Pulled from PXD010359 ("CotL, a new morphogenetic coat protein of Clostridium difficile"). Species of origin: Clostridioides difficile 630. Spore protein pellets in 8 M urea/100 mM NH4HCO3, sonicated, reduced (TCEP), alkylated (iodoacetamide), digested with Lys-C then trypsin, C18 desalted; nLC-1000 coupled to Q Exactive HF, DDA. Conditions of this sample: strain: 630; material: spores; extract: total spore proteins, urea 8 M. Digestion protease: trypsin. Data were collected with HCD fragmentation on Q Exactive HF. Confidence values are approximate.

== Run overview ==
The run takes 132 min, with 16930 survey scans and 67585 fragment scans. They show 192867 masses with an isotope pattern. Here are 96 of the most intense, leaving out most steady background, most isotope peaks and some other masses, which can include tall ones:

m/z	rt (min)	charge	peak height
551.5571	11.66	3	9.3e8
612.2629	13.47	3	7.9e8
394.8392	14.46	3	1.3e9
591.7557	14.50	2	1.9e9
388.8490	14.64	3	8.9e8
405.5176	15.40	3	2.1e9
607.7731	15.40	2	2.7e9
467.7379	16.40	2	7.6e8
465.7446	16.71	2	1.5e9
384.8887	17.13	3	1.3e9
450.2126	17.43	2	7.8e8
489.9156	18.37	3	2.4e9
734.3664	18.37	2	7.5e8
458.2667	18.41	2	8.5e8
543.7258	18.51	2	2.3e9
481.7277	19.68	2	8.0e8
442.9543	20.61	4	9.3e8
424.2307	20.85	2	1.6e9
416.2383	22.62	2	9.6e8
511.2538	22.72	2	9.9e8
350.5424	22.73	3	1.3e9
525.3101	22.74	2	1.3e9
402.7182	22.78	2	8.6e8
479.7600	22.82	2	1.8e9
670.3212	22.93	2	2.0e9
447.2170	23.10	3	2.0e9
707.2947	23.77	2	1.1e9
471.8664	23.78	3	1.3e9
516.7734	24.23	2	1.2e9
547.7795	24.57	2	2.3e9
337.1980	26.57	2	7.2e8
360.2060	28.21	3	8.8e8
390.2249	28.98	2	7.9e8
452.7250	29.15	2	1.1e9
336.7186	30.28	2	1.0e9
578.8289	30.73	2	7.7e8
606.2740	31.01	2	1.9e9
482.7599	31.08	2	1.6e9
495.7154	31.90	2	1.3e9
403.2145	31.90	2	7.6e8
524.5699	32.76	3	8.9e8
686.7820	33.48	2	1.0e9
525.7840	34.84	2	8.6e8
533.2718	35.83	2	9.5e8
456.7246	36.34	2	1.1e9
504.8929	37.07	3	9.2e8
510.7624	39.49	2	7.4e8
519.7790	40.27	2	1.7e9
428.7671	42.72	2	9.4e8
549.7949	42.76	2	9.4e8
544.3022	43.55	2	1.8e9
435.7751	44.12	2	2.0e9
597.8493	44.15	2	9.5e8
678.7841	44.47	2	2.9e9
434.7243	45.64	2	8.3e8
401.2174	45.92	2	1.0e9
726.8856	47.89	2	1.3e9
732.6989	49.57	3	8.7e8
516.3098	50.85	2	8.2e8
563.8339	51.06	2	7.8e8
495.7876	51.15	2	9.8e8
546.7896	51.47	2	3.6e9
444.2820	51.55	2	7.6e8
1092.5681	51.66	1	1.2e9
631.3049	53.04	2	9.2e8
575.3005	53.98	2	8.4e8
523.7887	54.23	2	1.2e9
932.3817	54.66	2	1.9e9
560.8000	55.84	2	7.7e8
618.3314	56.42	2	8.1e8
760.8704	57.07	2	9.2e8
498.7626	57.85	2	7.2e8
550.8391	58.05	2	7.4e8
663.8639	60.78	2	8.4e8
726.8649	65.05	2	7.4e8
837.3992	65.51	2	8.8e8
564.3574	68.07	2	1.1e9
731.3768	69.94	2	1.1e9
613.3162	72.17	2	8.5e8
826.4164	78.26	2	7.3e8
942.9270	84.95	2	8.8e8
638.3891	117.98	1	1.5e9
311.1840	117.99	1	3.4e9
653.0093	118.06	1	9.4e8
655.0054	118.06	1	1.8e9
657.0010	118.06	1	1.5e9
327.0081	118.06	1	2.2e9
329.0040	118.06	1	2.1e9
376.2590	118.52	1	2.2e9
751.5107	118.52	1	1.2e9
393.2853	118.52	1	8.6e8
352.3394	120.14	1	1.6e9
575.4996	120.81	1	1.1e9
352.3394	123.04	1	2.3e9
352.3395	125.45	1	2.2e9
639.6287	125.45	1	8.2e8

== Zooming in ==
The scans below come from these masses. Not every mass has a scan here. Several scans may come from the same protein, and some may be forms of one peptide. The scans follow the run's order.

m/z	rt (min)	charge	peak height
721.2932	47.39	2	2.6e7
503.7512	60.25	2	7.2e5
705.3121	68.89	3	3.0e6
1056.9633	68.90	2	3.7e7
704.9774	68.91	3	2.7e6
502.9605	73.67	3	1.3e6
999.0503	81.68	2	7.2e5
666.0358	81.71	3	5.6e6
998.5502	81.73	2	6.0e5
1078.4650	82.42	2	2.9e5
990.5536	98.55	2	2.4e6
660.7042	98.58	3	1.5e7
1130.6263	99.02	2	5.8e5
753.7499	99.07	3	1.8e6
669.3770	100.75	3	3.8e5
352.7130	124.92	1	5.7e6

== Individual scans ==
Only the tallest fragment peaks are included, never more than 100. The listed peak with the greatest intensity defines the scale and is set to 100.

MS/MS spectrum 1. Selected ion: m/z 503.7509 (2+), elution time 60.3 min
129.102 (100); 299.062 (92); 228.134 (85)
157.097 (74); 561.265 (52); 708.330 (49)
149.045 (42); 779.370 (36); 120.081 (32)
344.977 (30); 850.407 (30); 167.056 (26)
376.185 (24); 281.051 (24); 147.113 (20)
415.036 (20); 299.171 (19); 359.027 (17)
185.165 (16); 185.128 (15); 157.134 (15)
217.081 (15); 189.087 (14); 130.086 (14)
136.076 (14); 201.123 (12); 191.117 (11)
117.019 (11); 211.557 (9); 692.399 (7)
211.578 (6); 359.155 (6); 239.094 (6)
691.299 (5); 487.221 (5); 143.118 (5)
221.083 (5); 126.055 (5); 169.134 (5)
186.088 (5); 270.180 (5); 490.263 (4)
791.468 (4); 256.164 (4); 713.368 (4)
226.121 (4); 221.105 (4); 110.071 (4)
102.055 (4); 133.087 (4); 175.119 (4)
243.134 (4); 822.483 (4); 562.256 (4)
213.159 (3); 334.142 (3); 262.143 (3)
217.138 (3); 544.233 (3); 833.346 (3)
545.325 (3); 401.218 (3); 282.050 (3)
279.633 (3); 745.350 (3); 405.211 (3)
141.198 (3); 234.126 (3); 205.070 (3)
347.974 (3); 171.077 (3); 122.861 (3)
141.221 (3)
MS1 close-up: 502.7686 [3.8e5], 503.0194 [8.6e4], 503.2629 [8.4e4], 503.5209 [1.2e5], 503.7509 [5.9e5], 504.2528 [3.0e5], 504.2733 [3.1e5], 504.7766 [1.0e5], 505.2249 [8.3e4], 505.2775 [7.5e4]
Top hit: [Carbamyl]-LAAFGQNDK [probable, 90%]
Identified fragments:
| m/z | ion |
|---|---|
| 129.102 | a1 |
| 228.134 | b2 |
| 157.097 | b1 |
| 561.265 | y5 |
| 708.330 | y6 |
| 779.370 | y7 |
| 120.081 | immonium F |
| 850.407 | y8 |
| 376.185 | y3 |
| 147.113 | y1 |
| 299.171 | b3 |
| 130.086 | y1-NH3 |
| 359.155 | y3-NH3 |
| 691.299 | y6-NH3 |
| 487.221 | y4-NH3 |
| 186.088 | internal GQ |
| 262.143 | y2 |
| 544.233 | y5-NH3 |

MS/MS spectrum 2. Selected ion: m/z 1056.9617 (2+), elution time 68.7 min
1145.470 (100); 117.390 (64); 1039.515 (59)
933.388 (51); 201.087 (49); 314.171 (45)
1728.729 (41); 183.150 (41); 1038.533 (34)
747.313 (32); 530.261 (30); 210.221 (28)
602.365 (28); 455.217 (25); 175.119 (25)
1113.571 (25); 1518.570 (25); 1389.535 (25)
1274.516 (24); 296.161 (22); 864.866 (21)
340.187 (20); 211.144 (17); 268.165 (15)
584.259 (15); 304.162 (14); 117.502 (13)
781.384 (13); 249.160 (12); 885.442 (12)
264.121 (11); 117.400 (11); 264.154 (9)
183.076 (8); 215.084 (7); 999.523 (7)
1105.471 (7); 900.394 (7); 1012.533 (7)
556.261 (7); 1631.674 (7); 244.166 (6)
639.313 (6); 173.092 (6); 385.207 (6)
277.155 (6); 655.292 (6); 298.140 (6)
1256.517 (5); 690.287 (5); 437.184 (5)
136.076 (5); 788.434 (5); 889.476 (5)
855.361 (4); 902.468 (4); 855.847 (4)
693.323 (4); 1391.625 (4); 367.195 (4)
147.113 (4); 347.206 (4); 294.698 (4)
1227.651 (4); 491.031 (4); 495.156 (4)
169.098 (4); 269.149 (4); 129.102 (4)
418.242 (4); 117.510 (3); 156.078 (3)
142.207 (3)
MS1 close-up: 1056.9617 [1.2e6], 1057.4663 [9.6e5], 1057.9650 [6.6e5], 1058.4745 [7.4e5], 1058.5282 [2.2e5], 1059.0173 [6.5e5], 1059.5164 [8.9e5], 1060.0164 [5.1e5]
Top hit: EAIAPIEDEPDWGC[Carbamidomethyl]PEER [confident, 99%]
Identified fragments:
| m/z | ion |
|---|---|
| 1145.470 | y9 |
| 933.388 | y7 |
| 201.087 | b2 |
| 314.171 | b3 |
| 1728.729 | y14 |
| 183.150 | internal PI-CO |
| 747.313 | y6 |
| 530.261 | y4 |
| 455.217 | internal PIED |
| 175.119 | y1 |
| 1518.570 | y12 |
| 1389.535 | y11 |
| 1274.516 | y10 |
| 296.161 | b3-H2O |
| 864.866 | y14(2+) |
| 340.187 | internal PIE |
| 211.144 | internal PI |
| 584.259 | internal PIEDE |
| 304.162 | y2 |
| 183.076 | b2-H2O |
| 900.394 | y15(2+) |
| 1631.674 | y13 |
| 173.092 | a2 |
| 385.207 | b4 |
| 1256.517 | y10-H2O |
| 690.287 | y5 |
| 855.847 | y14-H2O(2+) |
| 367.195 | b4-H2O |
| 169.098 | internal AP |

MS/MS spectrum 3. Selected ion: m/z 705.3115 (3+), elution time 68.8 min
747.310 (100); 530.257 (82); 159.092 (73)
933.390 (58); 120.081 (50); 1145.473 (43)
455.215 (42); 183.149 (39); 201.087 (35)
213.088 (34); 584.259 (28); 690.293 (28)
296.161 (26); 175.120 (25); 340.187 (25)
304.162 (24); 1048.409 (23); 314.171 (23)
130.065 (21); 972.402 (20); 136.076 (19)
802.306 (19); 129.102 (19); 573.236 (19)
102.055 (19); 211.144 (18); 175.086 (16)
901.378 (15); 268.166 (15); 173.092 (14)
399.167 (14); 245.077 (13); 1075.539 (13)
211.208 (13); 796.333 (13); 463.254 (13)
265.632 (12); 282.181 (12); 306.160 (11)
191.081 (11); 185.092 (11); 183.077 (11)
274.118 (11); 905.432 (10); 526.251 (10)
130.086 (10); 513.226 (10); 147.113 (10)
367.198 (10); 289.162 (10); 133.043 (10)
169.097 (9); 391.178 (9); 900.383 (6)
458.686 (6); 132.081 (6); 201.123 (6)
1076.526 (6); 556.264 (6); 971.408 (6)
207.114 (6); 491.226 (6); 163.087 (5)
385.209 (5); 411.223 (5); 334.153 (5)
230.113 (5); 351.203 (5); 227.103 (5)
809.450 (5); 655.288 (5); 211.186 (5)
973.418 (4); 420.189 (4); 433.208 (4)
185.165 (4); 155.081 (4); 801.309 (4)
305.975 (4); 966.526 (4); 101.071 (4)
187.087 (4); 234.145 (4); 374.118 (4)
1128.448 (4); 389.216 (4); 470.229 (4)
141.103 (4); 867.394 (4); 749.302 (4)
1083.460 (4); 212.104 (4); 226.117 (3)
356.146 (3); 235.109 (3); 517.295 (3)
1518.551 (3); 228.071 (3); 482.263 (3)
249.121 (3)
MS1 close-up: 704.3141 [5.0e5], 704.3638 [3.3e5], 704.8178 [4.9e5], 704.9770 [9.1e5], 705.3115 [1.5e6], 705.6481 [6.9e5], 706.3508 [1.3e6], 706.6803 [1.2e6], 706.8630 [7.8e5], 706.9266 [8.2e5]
Top hit: EAIAPIEDEPDWGC[Carbamidomethyl]PEER picked at isotope +1 [confident, 99%]
Identified fragments:
| m/z | ion |
|---|---|
| 747.310 | y6 |
| 530.257 | y4 |
| 159.092 | immonium W |
| 933.390 | y7 |
| 1145.473 | y9 |
| 455.215 | internal PIED |
| 183.149 | internal PI-CO |
| 201.087 | b2 |
| 213.088 | internal PD |
| 584.259 | internal PIEDE |
| 690.293 | y5 |
| 296.161 | b3-H2O |
| 175.120 | y1 |
| 340.187 | internal PIE |
| 304.162 | y2 |
| 1048.409 | y8 |
| 314.171 | b3 |
| 573.236 | y9(2+) |
| 102.055 | a1 |
| 211.144 | internal PI |
| 173.092 | a2 |
| 399.167 | internal PDW |
| 245.077 | internal ED |
| 265.632 | y4(2+) |
| 282.181 | internal IAP |
| 185.092 | internal PD-CO |
| 183.077 | b2-H2O |
| 513.226 | y4-NH3 |
| 367.198 | b4-H2O |
| 133.043 | immonium C(cam) |
| 169.097 | internal AP |
| 900.383 | y15(2+) |
| 458.686 | y7-NH3(2+) |
| 385.209 | b4 |
| 411.223 | internal APIE |
| 227.103 | internal EP |
| 433.208 | y3 |
| 374.118 | internal EDE |
| 1128.448 | y9-NH3 |
| 141.103 | internal AP-CO |
| 356.146 | internal PEE |
| 482.263 | b5 |

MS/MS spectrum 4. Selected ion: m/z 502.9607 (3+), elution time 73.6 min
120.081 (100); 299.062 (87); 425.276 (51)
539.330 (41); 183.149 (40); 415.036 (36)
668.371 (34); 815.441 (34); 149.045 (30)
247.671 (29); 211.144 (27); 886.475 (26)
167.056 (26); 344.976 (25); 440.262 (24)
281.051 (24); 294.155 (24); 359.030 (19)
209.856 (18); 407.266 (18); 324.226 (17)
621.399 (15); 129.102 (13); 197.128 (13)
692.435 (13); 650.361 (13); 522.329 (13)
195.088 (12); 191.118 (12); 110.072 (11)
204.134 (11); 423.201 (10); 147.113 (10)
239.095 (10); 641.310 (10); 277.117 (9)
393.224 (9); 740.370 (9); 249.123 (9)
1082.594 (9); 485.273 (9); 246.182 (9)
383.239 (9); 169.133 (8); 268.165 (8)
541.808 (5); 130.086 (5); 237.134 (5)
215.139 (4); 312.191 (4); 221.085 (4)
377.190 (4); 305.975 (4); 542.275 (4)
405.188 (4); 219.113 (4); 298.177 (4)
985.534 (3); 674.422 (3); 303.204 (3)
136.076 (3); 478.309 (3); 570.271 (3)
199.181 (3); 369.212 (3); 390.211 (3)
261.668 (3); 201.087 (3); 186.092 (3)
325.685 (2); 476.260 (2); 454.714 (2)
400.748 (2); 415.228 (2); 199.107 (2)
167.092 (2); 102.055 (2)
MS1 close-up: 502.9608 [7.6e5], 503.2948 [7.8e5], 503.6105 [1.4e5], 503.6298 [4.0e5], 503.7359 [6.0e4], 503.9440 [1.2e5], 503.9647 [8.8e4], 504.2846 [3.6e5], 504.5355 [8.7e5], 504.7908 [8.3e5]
Top hit: PIITPVAFEVGHVK [confident, 99%]
Identified fragments:
| m/z | ion |
|---|---|
| 120.081 | immonium F |
| 425.276 | b4 |
| 539.330 | y5 |
| 183.149 | a2 |
| 668.371 | y6 |
| 815.441 | y7 |
| 211.144 | b2 |
| 886.475 | y8 |
| 440.262 | y4 |
| 294.155 | internal VGH |
| 407.266 | b4-H2O |
| 324.226 | b3 |
| 621.399 | b6 |
| 129.102 | y1-H2O |
| 197.128 | internal PV |
| 692.435 | b7 |
| 650.361 | y6-H2O |
| 522.329 | b5 |
| 195.088 | internal GH |
| 191.118 | internal AF-CO |
| 110.072 | immonium H |
| 423.201 | internal EVGH |
| 147.113 | y1 |
| 277.117 | internal FE |
| 393.224 | internal VGHV |
| 249.123 | internal FE-CO |
| 1082.594 | y10 |
| 246.182 | y2 |
| 383.239 | y3 |
| 169.133 | internal PV-CO |
| 268.165 | internal PVA |
| 541.808 | y10(2+) |
| 130.086 | y1-NH3 |
| 237.134 | internal HV |
| 215.139 | internal IT |
| 312.191 | internal ITP |
| 219.113 | internal AF |
| 298.177 | internal TPV |
| 985.534 | y9 |
| 674.422 | b7-H2O |
| 369.212 | internal TPVA |
| 325.685 | y6-H2O(2+) |
| 199.107 | internal TP |
| 167.092 | internal GH-CO |
| 102.055 | immonium E |

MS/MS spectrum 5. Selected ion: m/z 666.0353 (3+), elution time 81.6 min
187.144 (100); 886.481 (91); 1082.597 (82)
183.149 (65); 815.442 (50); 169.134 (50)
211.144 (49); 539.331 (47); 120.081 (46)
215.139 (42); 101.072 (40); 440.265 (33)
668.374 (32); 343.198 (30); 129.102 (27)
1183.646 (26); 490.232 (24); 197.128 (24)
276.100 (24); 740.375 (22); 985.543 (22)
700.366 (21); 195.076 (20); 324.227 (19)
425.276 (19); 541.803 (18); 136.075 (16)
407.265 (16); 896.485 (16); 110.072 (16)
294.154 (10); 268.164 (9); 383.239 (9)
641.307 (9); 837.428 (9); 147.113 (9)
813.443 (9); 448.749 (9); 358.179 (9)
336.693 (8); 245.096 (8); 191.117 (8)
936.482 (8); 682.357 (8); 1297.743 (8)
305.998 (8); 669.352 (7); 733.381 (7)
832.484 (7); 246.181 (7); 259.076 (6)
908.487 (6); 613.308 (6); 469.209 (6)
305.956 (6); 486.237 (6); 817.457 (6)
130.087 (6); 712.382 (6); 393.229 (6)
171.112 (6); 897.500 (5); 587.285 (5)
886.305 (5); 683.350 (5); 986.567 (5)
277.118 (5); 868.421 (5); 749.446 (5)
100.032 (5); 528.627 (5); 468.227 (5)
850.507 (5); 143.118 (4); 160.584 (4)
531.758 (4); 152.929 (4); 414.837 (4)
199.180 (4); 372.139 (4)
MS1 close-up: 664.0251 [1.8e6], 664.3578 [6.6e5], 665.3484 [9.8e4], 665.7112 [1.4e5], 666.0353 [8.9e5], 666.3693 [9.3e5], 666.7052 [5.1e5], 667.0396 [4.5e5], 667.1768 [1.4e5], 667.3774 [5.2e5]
Compared with scan 4, the neutral mass is about 489.22 Da heavier. Recurring here: that scan's y4, y5, y6, y7, y8, y9, y10 and y10(2+). Shifted by that mass: that scan's b2 to 700.366 (b6 here), b3 to 813.443 (b7 here).
Top hit: TLQM[Oxidation]PIITPVAFEVGHVK [confident, 99%]
Identified fragments:
| m/z | ion |
|---|---|
| 187.144 | a2 |
| 886.481 | y8 |
| 1082.597 | y10 |
| 183.149 | internal PI-CO |
| 815.442 | y7 |
| 211.144 | internal PI |
| 539.331 | y5 |
| 120.081 | immonium F |
| 215.139 | b2 |
| 101.072 | immonium Q |
| 440.265 | y4 |
| 668.374 | y6 |
| 343.198 | b3 |
| 129.102 | y1-H2O |
| 1183.646 | y11 |
| 490.232 | b4 |
| 197.128 | b2-H2O |
| 276.100 | internal QM[Oxidation] |
| 985.543 | y9 |
| 700.366 | b6 |
| 324.227 | internal PII |
| 425.276 | internal PIIT |
| 541.803 | y10(2+) |
| 896.485 | b8-H2O |
| 110.072 | immonium H |
| 294.154 | internal VGH |
| 268.164 | internal PVA |
| 383.239 | y3 |
| 147.113 | y1 |
| 813.443 | b7 |
| 358.179 | internal M[Oxidation]PI |
| 245.096 | internal M[Oxidation]P |
| 682.357 | b6-H2O |
| 246.181 | y2 |
| 486.237 | internal LQM[Oxidation]P |
| 130.087 | y1-NH3 |
| 171.112 | internal VA |
| 587.285 | b5 |
| 683.350 | b6-NH3 |
| 277.118 | internal FE |
| 850.507 | b8-CH4SO |
| 143.118 | internal VA-CO |

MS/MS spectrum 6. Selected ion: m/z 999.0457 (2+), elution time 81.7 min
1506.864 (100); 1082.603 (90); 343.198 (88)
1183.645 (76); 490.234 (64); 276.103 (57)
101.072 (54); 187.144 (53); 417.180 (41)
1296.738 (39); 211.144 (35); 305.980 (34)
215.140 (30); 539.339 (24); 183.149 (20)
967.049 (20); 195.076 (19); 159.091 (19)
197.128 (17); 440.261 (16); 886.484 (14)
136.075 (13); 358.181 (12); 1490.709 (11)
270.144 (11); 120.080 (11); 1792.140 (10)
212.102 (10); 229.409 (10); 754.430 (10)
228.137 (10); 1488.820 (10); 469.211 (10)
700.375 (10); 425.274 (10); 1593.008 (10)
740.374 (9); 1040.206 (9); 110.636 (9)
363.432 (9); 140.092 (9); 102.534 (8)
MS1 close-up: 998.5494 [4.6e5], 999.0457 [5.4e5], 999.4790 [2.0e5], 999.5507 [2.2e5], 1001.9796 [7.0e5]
Top hit: TLQM[Oxidation]PIITPVAFEVGHVK picked at isotope +1 [probable, 90%]
Identified fragments:
| m/z | ion |
|---|---|
| 1506.864 | y14 |
| 1082.603 | y10 |
| 343.198 | b3 |
| 1183.645 | y11 |
| 490.234 | b4 |
| 276.103 | internal QM[Oxidation] |
| 101.072 | immonium Q |
| 187.144 | a2 |
| 1296.738 | y12 |
| 211.144 | internal PI |
| 215.140 | b2 |
| 539.339 | y5 |
| 183.149 | internal PI-CO |
| 197.128 | b2-H2O |
| 440.261 | y4 |
| 886.484 | y8 |
| 358.181 | internal M[Oxidation]PI |
| 120.080 | immonium F |
| 700.375 | b6 |
| 425.274 | internal PIIT |

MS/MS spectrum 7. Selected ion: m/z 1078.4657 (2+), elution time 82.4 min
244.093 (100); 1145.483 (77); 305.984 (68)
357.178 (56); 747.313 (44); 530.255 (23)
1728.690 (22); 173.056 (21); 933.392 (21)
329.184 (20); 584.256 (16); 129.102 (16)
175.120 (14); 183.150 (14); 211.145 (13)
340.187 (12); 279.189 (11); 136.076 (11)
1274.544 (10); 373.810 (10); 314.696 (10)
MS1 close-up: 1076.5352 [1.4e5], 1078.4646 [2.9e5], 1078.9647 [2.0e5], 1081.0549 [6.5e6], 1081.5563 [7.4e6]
Relative to scan 2, the neutral mass is about 43.01 Da heavier. Recurring here: scan 2's y1, y4, y6, y7 and y9. Shifted by that mass: that scan's b2 to 244.093, b3 to 357.178.
Top hit: [Carbamyl]-EAIAPIEDEPDWGC[Carbamidomethyl]PEER [probable, 90%]
Identified fragments:
| m/z | ion |
|---|---|
| 244.093 | b2 |
| 1145.483 | y9 |
| 357.178 | b3 |
| 747.313 | y6 |
| 530.255 | y4 |
| 1728.690 | y14 |
| 173.056 | b1 |
| 933.392 | y7 |
| 329.184 | a3 |
| 584.256 | internal PIEDE |
| 175.120 | y1 |
| 183.150 | internal PI-CO |
| 211.145 | internal PI |
| 340.187 | internal PIE |

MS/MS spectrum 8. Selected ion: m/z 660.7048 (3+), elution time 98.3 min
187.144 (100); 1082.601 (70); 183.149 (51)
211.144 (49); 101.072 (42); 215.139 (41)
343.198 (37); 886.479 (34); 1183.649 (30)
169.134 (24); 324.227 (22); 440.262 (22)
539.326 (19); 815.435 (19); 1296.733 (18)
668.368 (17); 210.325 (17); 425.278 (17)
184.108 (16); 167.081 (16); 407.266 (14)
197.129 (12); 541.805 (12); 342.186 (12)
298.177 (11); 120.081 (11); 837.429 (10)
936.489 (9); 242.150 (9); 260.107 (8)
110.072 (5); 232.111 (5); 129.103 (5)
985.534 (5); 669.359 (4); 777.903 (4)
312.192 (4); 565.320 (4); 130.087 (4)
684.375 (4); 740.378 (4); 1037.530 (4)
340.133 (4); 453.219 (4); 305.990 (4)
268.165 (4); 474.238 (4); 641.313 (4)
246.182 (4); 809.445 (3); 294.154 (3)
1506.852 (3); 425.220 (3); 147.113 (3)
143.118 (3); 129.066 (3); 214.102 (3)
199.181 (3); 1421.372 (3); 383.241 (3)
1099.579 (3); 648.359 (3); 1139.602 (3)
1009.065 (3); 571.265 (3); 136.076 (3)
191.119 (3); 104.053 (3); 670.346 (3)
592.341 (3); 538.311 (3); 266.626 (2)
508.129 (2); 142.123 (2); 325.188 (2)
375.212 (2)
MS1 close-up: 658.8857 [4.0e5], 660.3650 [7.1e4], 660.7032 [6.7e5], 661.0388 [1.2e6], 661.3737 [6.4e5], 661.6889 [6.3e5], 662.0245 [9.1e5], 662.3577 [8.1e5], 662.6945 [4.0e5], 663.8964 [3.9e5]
Against scan 5, this peptide measures about 15.99 Da lighter. Recurring here: scan 5's y4, y5, y6, y7, y8, y10, y10(2+) and y11. Shifted by that mass: that scan's b4 to 474.238, b6 to 684.375.
Top hit: TLQMPIITPVAFEVGHVK [confident, 99%]
Identified fragments:
| m/z | ion |
|---|---|
| 187.144 | a2 |
| 1082.601 | y10 |
| 183.149 | internal PI-CO |
| 211.144 | internal PI |
| 101.072 | immonium Q |
| 215.139 | b2 |
| 343.198 | b3 |
| 886.479 | y8 |
| 1183.649 | y11 |
| 324.227 | internal PII |
| 440.262 | y4 |
| 539.326 | y5 |
| 815.435 | y7 |
| 1296.733 | y12 |
| 668.368 | y6 |
| 425.278 | internal PIIT |
| 197.129 | b2-H2O |
| 541.805 | y10(2+) |
| 342.186 | internal MPI |
| 298.177 | internal TPV |
| 120.081 | immonium F |
| 242.150 | internal LQ |
| 260.107 | internal QM |
| 110.072 | immonium H |
| 232.111 | internal QM-CO |
| 129.103 | y1-H2O |
| 312.192 | internal ITP |
| 130.087 | y1-NH3 |
| 684.375 | b6 |
| 268.165 | internal PVA |
| 474.238 | b4 |
| 246.182 | y2 |
| 294.154 | internal VGH |
| 147.113 | y1 |
| 383.241 | y3 |
| 104.053 | immonium M |
| 325.188 | b3-H2O |

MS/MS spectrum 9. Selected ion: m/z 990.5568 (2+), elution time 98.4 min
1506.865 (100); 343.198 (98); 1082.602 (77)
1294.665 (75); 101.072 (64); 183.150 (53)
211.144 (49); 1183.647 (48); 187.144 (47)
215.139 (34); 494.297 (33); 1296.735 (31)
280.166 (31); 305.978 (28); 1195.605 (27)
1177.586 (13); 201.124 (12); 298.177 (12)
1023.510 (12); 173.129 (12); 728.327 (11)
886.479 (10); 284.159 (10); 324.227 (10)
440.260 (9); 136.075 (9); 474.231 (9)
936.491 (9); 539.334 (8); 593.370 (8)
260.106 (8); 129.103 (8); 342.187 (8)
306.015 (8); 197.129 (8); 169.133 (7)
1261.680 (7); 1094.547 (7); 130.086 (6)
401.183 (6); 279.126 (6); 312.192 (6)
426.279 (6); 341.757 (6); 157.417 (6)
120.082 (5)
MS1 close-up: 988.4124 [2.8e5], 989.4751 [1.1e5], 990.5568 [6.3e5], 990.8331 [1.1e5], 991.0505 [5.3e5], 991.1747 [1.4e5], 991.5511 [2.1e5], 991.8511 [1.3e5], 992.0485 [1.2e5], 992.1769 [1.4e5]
Same neutral mass as scan 8, in a different charge state and at about the same time. Recurring here: that scan's b2, b3, y4, y5, y8, y10, y11 and y12.
Top hit: TLQMPIITPVAFEVGHVK [confident, 99%]
Identified fragments:
| m/z | ion |
|---|---|
| 1506.865 | y14 |
| 343.198 | b3 |
| 1082.602 | y10 |
| 101.072 | immonium Q |
| 183.150 | internal PI-CO |
| 211.144 | internal PI |
| 1183.647 | y11 |
| 187.144 | a2 |
| 215.139 | b2 |
| 1296.735 | y12 |
| 280.166 | internal TPV-H2O |
| 298.177 | internal TPV |
| 886.479 | y8 |
| 324.227 | internal PII |
| 440.260 | y4 |
| 539.334 | y5 |
| 260.106 | internal QM |
| 129.103 | y1-H2O |
| 342.187 | internal MPI |
| 197.129 | b2-H2O |
| 130.086 | y1-NH3 |
| 312.192 | internal ITP |
| 120.082 | immonium F |

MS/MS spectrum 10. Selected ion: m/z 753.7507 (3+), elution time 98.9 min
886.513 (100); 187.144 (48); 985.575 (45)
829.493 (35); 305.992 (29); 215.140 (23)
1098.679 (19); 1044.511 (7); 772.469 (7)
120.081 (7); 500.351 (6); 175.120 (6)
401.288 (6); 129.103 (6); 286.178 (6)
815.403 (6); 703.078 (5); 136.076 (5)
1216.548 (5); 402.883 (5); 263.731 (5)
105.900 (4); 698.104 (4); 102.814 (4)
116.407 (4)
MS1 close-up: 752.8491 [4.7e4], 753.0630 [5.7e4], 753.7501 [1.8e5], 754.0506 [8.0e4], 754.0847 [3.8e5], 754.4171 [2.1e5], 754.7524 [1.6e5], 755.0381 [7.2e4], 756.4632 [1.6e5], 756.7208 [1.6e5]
Top hit: TIAMEVSTAASVLVGGSNAVILR [probable, 90%]
Identified fragments:
| m/z | ion |
|---|---|
| 886.513 | y9 |
| 187.144 | a2 |
| 985.575 | y10 |
| 829.493 | y8 |
| 215.140 | b2 |
| 1098.679 | y11 |
| 1044.511 | b11-H2O |
| 772.469 | y7 |
| 500.351 | y4 |
| 175.120 | y1 |
| 401.288 | y3 |
| 286.178 | b3 |
| 815.403 | b8-H2O |

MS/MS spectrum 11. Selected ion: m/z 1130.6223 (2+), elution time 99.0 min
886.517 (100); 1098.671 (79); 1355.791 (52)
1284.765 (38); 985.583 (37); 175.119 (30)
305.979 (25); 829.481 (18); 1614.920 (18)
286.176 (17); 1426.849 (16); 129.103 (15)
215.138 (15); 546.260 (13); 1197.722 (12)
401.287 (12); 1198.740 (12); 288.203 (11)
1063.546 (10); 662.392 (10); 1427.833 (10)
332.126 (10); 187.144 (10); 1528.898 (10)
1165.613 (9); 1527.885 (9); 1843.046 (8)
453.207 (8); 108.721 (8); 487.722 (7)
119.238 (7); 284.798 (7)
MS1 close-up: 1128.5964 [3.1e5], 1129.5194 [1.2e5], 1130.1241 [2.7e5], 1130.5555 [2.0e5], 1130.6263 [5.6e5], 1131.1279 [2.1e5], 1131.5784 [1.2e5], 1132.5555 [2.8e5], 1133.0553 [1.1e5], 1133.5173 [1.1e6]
Top hit: TIAMEVSTAASVLVGGSNAVILR picked at isotope +1 [confident, 99%]
Identified fragments:
| m/z | ion |
|---|---|
| 886.517 | y9 |
| 1098.671 | y11 |
| 1355.791 | y14 |
| 1284.765 | y13 |
| 985.583 | y10 |
| 175.119 | y1 |
| 829.481 | y8 |
| 1614.920 | y17 |
| 286.176 | b3 |
| 1426.849 | y15 |
| 215.138 | b2 |
| 546.260 | b5 |
| 1197.722 | y12 |
| 401.287 | y3 |
| 288.203 | y2 |
| 332.126 | internal AME |
| 187.144 | a2 |
| 1528.898 | y16+i |
| 1527.885 | y16 |
| 1843.046 | y19 |

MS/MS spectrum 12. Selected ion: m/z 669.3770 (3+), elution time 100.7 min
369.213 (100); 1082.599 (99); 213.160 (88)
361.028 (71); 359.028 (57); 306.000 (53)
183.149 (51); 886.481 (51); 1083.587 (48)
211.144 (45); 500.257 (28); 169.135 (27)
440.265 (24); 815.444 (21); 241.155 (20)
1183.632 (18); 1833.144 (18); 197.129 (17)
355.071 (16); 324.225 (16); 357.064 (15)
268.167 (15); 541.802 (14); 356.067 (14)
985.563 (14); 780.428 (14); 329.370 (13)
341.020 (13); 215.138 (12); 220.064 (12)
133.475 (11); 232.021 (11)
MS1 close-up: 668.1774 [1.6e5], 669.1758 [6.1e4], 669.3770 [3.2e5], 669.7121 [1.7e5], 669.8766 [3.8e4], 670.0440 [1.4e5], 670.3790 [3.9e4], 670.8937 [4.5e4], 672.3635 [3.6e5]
Against scan 9, this peptide measures about 26.01 Da heavier. The peaks in common include scan 9's y4, y8, y10 and y11. Moved by the same mass: that scan's b2 to 241.155, b3 to 369.213.
Top hit: [Delta:H(2)C(2)]-TLQMPIITPVAFEVGHVK [probable, 85%]; else anything else [unlikely, 15%]
Identified fragments:
| m/z | ion |
|---|---|
| 369.213 | b3 |
| 1082.599 | y10 |
| 213.160 | a2 |
| 183.149 | internal PI-CO |
| 886.481 | y8 |
| 211.144 | internal PI |
| 500.257 | b4 |
| 169.135 | internal PV-CO |
| 440.265 | y4 |
| 815.444 | y7 |
| 241.155 | b2 |
| 1183.632 | y11 |
| 197.129 | internal PV |
| 268.167 | internal PVA |
| 541.802 | y10(2+) |
| 985.563 | y9 |
| 215.138 | internal IT |

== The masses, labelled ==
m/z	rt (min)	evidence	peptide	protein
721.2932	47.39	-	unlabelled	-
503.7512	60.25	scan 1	[Carbamyl]-LAAFGQNDK	Bifunctional carbon monoxide dehydrogenase/acetyl-CoA synthase, subunit delta (Q189S1)
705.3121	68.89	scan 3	EAIAPIEDEPDWGC[Carbamidomethyl]PEER picked at isotope +1	Bifunctional carbon monoxide dehydrogenase/acetyl-CoA synthase, subunit delta (Q189S1)
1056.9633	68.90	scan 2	EAIAPIEDEPDWGC[Carbamidomethyl]PEER	Bifunctional carbon monoxide dehydrogenase/acetyl-CoA synthase, subunit delta (Q189S1)
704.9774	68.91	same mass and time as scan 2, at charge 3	EAIAPIEDEPDWGC[Carbamidomethyl]PEER	Bifunctional carbon monoxide dehydrogenase/acetyl-CoA synthase, subunit delta (Q189S1)
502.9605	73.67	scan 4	PIITPVAFEVGHVK	Bifunctional carbon monoxide dehydrogenase/acetyl-CoA synthase, subunit delta (Q189S1)
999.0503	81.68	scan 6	TLQM[Oxidation]PIITPVAFEVGHVK picked at isotope +1	Bifunctional carbon monoxide dehydrogenase/acetyl-CoA synthase, subunit delta (Q189S1)
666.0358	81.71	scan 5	TLQM[Oxidation]PIITPVAFEVGHVK	Bifunctional carbon monoxide dehydrogenase/acetyl-CoA synthase, subunit delta (Q189S1)
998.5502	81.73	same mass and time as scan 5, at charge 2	TLQM[Oxidation]PIITPVAFEVGHVK	Bifunctional carbon monoxide dehydrogenase/acetyl-CoA synthase, subunit delta (Q189S1)
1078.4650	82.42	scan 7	[Carbamyl]-EAIAPIEDEPDWGC[Carbamidomethyl]PEER	Bifunctional carbon monoxide dehydrogenase/acetyl-CoA synthase, subunit delta (Q189S1)
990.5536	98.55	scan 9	TLQMPIITPVAFEVGHVK	Bifunctional carbon monoxide dehydrogenase/acetyl-CoA synthase, subunit delta (Q189S1)
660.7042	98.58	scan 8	TLQMPIITPVAFEVGHVK	Bifunctional carbon monoxide dehydrogenase/acetyl-CoA synthase, subunit delta (Q189S1)
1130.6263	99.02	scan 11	TIAMEVSTAASVLVGGSNAVILR picked at isotope +1	Bifunctional carbon monoxide dehydrogenase/acetyl-CoA synthase, subunit delta (Q189S1)
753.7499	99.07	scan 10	TIAMEVSTAASVLVGGSNAVILR	Bifunctional carbon monoxide dehydrogenase/acetyl-CoA synthase, subunit delta (Q189S1)
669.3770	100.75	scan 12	[Delta:H(2)C(2)]-TLQMPIITPVAFEVGHVK	Bifunctional carbon monoxide dehydrogenase/acetyl-CoA synthase, subunit delta (Q189S1)
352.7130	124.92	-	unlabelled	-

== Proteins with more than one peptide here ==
- Scans 1, 2, 3, 4, 5, 6, 7, 8, 9, 10, 11 and 12: 5 peptides of Bifunctional carbon monoxide dehydrogenase/acetyl-CoA synthase, subunit delta (CD630_07250, Q189S1). These scans cover residues 231-298 of its 314 residues.